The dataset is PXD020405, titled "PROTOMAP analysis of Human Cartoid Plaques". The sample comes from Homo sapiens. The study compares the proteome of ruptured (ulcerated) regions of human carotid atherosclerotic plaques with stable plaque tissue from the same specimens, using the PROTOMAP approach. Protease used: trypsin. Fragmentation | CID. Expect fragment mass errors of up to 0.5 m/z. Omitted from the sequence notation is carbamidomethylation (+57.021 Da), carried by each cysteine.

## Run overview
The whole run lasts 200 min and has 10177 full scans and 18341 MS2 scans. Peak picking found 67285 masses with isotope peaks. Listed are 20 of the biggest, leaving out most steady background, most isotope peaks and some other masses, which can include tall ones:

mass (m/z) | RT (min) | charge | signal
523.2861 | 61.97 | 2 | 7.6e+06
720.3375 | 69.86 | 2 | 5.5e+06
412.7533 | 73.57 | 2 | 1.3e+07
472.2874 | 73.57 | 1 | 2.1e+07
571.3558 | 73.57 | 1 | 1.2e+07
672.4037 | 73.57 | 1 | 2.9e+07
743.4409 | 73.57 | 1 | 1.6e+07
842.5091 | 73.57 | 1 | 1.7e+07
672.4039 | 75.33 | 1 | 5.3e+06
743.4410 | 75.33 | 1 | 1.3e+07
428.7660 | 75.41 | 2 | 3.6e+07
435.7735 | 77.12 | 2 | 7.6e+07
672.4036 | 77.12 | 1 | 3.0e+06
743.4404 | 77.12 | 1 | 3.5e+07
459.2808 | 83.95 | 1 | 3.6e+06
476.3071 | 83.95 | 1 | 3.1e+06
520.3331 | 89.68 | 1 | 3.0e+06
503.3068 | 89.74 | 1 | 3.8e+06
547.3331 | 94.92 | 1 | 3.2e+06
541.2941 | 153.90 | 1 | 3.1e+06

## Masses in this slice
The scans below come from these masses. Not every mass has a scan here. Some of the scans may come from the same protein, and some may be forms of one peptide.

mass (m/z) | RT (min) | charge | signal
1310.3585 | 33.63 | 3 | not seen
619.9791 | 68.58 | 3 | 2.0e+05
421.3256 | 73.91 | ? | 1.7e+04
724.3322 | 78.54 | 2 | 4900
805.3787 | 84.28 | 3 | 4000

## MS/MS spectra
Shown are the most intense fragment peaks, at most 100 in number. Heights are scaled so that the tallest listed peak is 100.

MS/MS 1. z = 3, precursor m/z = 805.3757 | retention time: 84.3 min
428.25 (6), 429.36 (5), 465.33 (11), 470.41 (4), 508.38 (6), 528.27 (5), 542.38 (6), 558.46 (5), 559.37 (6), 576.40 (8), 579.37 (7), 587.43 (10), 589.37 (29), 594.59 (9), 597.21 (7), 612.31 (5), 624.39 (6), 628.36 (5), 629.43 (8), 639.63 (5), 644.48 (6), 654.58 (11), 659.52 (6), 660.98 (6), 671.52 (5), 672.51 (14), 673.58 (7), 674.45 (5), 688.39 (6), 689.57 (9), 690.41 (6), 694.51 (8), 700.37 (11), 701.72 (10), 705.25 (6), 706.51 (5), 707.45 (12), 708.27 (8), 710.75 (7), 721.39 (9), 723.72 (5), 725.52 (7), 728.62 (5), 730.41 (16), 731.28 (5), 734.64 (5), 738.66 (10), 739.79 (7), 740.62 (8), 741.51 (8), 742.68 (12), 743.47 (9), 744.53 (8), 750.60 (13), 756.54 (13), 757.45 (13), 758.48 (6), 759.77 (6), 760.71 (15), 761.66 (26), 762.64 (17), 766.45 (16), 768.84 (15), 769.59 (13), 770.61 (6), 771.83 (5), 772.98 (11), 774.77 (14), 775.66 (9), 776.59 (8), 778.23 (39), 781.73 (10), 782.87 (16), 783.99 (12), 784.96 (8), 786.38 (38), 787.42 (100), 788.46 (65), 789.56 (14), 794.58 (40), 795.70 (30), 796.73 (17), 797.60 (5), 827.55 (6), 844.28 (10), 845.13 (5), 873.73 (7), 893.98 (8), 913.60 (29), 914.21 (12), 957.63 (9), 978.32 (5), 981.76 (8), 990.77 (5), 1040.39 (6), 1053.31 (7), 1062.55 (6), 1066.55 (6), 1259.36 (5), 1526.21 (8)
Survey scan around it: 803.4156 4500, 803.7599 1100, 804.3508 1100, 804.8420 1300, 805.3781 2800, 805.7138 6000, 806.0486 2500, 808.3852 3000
Ranked matches:
* ASGVEGQVVAEGNDGGGGAGRPSLGSE (confidence 45%)
Protein: Coiled-coil domain-containing protein 80 (CCDC80, Q76M96), if the peptide is right
Ions assigned: y6+ (589.37), y16++ (694.51), y18++ (794.58), y19++ (844.28), y21++ (957.63), b7+ (629.43), b9+ (827.55), b21++ (913.60), b7-NH3+ (612.31), b12-H2O+ (1066.55), a8+ (700.37)

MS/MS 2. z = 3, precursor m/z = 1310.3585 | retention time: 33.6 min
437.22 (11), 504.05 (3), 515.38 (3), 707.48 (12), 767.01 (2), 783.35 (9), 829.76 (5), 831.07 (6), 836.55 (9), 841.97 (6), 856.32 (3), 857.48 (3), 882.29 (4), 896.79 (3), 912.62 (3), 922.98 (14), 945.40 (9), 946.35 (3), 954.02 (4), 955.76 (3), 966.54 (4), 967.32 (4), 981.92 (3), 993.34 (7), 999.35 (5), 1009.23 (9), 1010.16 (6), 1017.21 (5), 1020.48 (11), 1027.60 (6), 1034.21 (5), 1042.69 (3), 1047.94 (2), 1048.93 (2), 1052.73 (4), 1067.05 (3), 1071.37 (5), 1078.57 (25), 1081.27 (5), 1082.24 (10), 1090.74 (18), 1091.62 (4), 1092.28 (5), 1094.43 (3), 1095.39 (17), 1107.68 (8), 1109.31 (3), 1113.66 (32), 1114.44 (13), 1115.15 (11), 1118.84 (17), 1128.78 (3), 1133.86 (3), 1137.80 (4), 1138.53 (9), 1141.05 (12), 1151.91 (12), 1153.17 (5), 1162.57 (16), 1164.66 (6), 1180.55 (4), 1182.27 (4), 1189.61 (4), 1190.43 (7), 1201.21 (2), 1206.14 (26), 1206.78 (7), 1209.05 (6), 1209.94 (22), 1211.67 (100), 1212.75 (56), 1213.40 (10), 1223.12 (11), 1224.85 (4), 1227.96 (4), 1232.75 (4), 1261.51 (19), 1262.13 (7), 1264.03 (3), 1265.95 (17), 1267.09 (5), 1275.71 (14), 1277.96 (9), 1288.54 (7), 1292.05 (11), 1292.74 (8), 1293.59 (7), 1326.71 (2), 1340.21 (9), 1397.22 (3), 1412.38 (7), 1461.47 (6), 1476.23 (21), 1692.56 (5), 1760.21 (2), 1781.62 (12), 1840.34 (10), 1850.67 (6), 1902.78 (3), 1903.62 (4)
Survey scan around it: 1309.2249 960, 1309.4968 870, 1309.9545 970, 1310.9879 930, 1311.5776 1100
Ranked matches: no reliable match

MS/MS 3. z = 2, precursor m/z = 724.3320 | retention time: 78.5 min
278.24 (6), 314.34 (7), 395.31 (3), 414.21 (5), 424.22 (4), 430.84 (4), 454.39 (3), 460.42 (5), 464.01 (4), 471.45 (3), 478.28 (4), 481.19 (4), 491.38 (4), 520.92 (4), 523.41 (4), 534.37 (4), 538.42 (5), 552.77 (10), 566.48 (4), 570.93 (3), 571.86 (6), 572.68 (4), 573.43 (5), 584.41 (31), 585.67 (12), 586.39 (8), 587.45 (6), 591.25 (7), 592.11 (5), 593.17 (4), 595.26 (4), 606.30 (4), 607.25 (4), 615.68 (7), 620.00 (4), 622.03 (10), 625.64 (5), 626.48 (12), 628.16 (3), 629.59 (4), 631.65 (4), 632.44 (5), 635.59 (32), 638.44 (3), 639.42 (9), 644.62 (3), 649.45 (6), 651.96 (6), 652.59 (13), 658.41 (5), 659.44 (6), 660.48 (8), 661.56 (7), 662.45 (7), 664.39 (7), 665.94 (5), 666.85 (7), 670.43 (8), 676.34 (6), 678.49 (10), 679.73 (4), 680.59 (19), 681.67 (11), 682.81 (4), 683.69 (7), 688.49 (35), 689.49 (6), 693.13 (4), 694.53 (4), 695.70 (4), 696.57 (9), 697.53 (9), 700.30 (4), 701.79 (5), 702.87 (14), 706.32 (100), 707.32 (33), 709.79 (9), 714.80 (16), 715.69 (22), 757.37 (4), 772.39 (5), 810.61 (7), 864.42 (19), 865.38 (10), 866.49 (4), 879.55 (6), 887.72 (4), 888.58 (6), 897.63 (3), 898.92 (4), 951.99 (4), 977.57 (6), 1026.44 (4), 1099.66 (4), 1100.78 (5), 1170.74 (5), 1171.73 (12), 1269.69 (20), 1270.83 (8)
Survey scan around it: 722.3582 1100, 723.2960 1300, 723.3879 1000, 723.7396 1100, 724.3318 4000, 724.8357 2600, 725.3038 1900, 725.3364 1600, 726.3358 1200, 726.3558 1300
Ranked matches:
* AVGDKLPECEAVC (confidence 99%)
Protein: Haptoglobin (HP, P00738) (or a close relative)
Ions assigned: y2+ (278.24), y4+ (478.28), y5+ (638.44), y7+ (864.42), y8+ (977.57), y11++ (639.42), b5+ (471.45), b6+ (584.41), b8+ (810.61), b10+ (1099.66), b11+ (1170.74), b12+ (1269.69), b12++ (635.59), b5-NH3+ (454.39), b6-H2O+ (566.48), b7-NH3+ (664.39), parent-H2O++ (715.69), y7+ M+1 (865.38), b12+ M+1 (1270.83)

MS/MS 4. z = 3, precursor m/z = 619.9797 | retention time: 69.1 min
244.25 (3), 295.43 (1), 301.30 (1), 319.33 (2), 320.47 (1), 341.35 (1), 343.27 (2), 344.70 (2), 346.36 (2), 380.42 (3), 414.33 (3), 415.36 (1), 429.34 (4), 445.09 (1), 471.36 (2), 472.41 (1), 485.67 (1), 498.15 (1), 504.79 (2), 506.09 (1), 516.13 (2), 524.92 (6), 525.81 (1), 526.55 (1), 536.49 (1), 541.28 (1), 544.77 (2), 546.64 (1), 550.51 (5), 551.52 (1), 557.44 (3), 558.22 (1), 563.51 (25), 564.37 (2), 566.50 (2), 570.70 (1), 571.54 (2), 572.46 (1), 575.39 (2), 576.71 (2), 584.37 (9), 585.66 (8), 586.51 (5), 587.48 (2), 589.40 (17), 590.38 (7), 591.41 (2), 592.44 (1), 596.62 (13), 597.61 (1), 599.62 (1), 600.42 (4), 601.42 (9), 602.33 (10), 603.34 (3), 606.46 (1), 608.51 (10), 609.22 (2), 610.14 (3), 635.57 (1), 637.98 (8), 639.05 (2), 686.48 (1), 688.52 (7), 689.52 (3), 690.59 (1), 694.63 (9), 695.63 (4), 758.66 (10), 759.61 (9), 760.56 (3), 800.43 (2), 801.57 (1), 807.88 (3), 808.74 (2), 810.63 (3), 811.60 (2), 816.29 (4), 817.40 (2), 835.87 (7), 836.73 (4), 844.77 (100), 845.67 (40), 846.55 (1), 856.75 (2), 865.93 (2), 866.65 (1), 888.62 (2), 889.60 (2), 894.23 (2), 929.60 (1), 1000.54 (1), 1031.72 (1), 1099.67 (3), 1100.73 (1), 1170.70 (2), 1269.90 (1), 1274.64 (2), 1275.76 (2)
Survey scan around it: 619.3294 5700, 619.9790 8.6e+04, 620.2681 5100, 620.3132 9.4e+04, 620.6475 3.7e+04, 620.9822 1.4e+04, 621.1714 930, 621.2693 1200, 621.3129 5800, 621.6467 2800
Compared with scan 3, the neutral mass is about 410.27 Da heavier. Recurring here: scan 3's b6+, b8+ and b10+. Moved by the same mass, divided by the ion's charge: scan 3's y2+ to 688.52 (y6+ here), y4+ to 888.62 (y8+ here), y11++ to 844.77 (y15++ here).
Ranked matches:
* AVGDKLPECEAVCGKPK (confidence 99%)
Protein: Haptoglobin (HP, P00738) (or a close relative)
Ions assigned: y2+ (244.25), y4+ (429.34), y5+ (589.40), y6+ (688.52), y7++ (380.42), y8+ (888.62), y9++ (524.92), y11++ (637.98), y12++ (694.63), y13++ (758.66), y15++ (844.77), y15+++ (563.51), y16++ (894.23), y16+++ (596.62), b6+ (584.37), b8+ (810.63), b10+ (1099.67), b10++ (550.51), b11++ (585.66), y5+ M+1 (590.38), y6+ M+1 (689.52), y8+ M+1 (889.60), b10+ M+1 (1100.73)

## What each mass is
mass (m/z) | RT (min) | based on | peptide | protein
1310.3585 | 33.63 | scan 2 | unlabelled | -
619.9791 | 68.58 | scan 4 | AVGDKLPECEAVCGKPK | HP (or a close relative)
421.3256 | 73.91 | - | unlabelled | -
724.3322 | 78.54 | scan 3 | AVGDKLPECEAVC | HP (or a close relative)
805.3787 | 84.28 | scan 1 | ASGVEGQVVAEGNDGGGGAGRPSLGSE (only a guess) | CCDC80, if the peptide is right

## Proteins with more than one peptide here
- Scans 3 and 4: 2 peptides of Haptoglobin (HP, P00738). These scans cover residues 137-153 of its 406 residues. Each could also come from a close relative.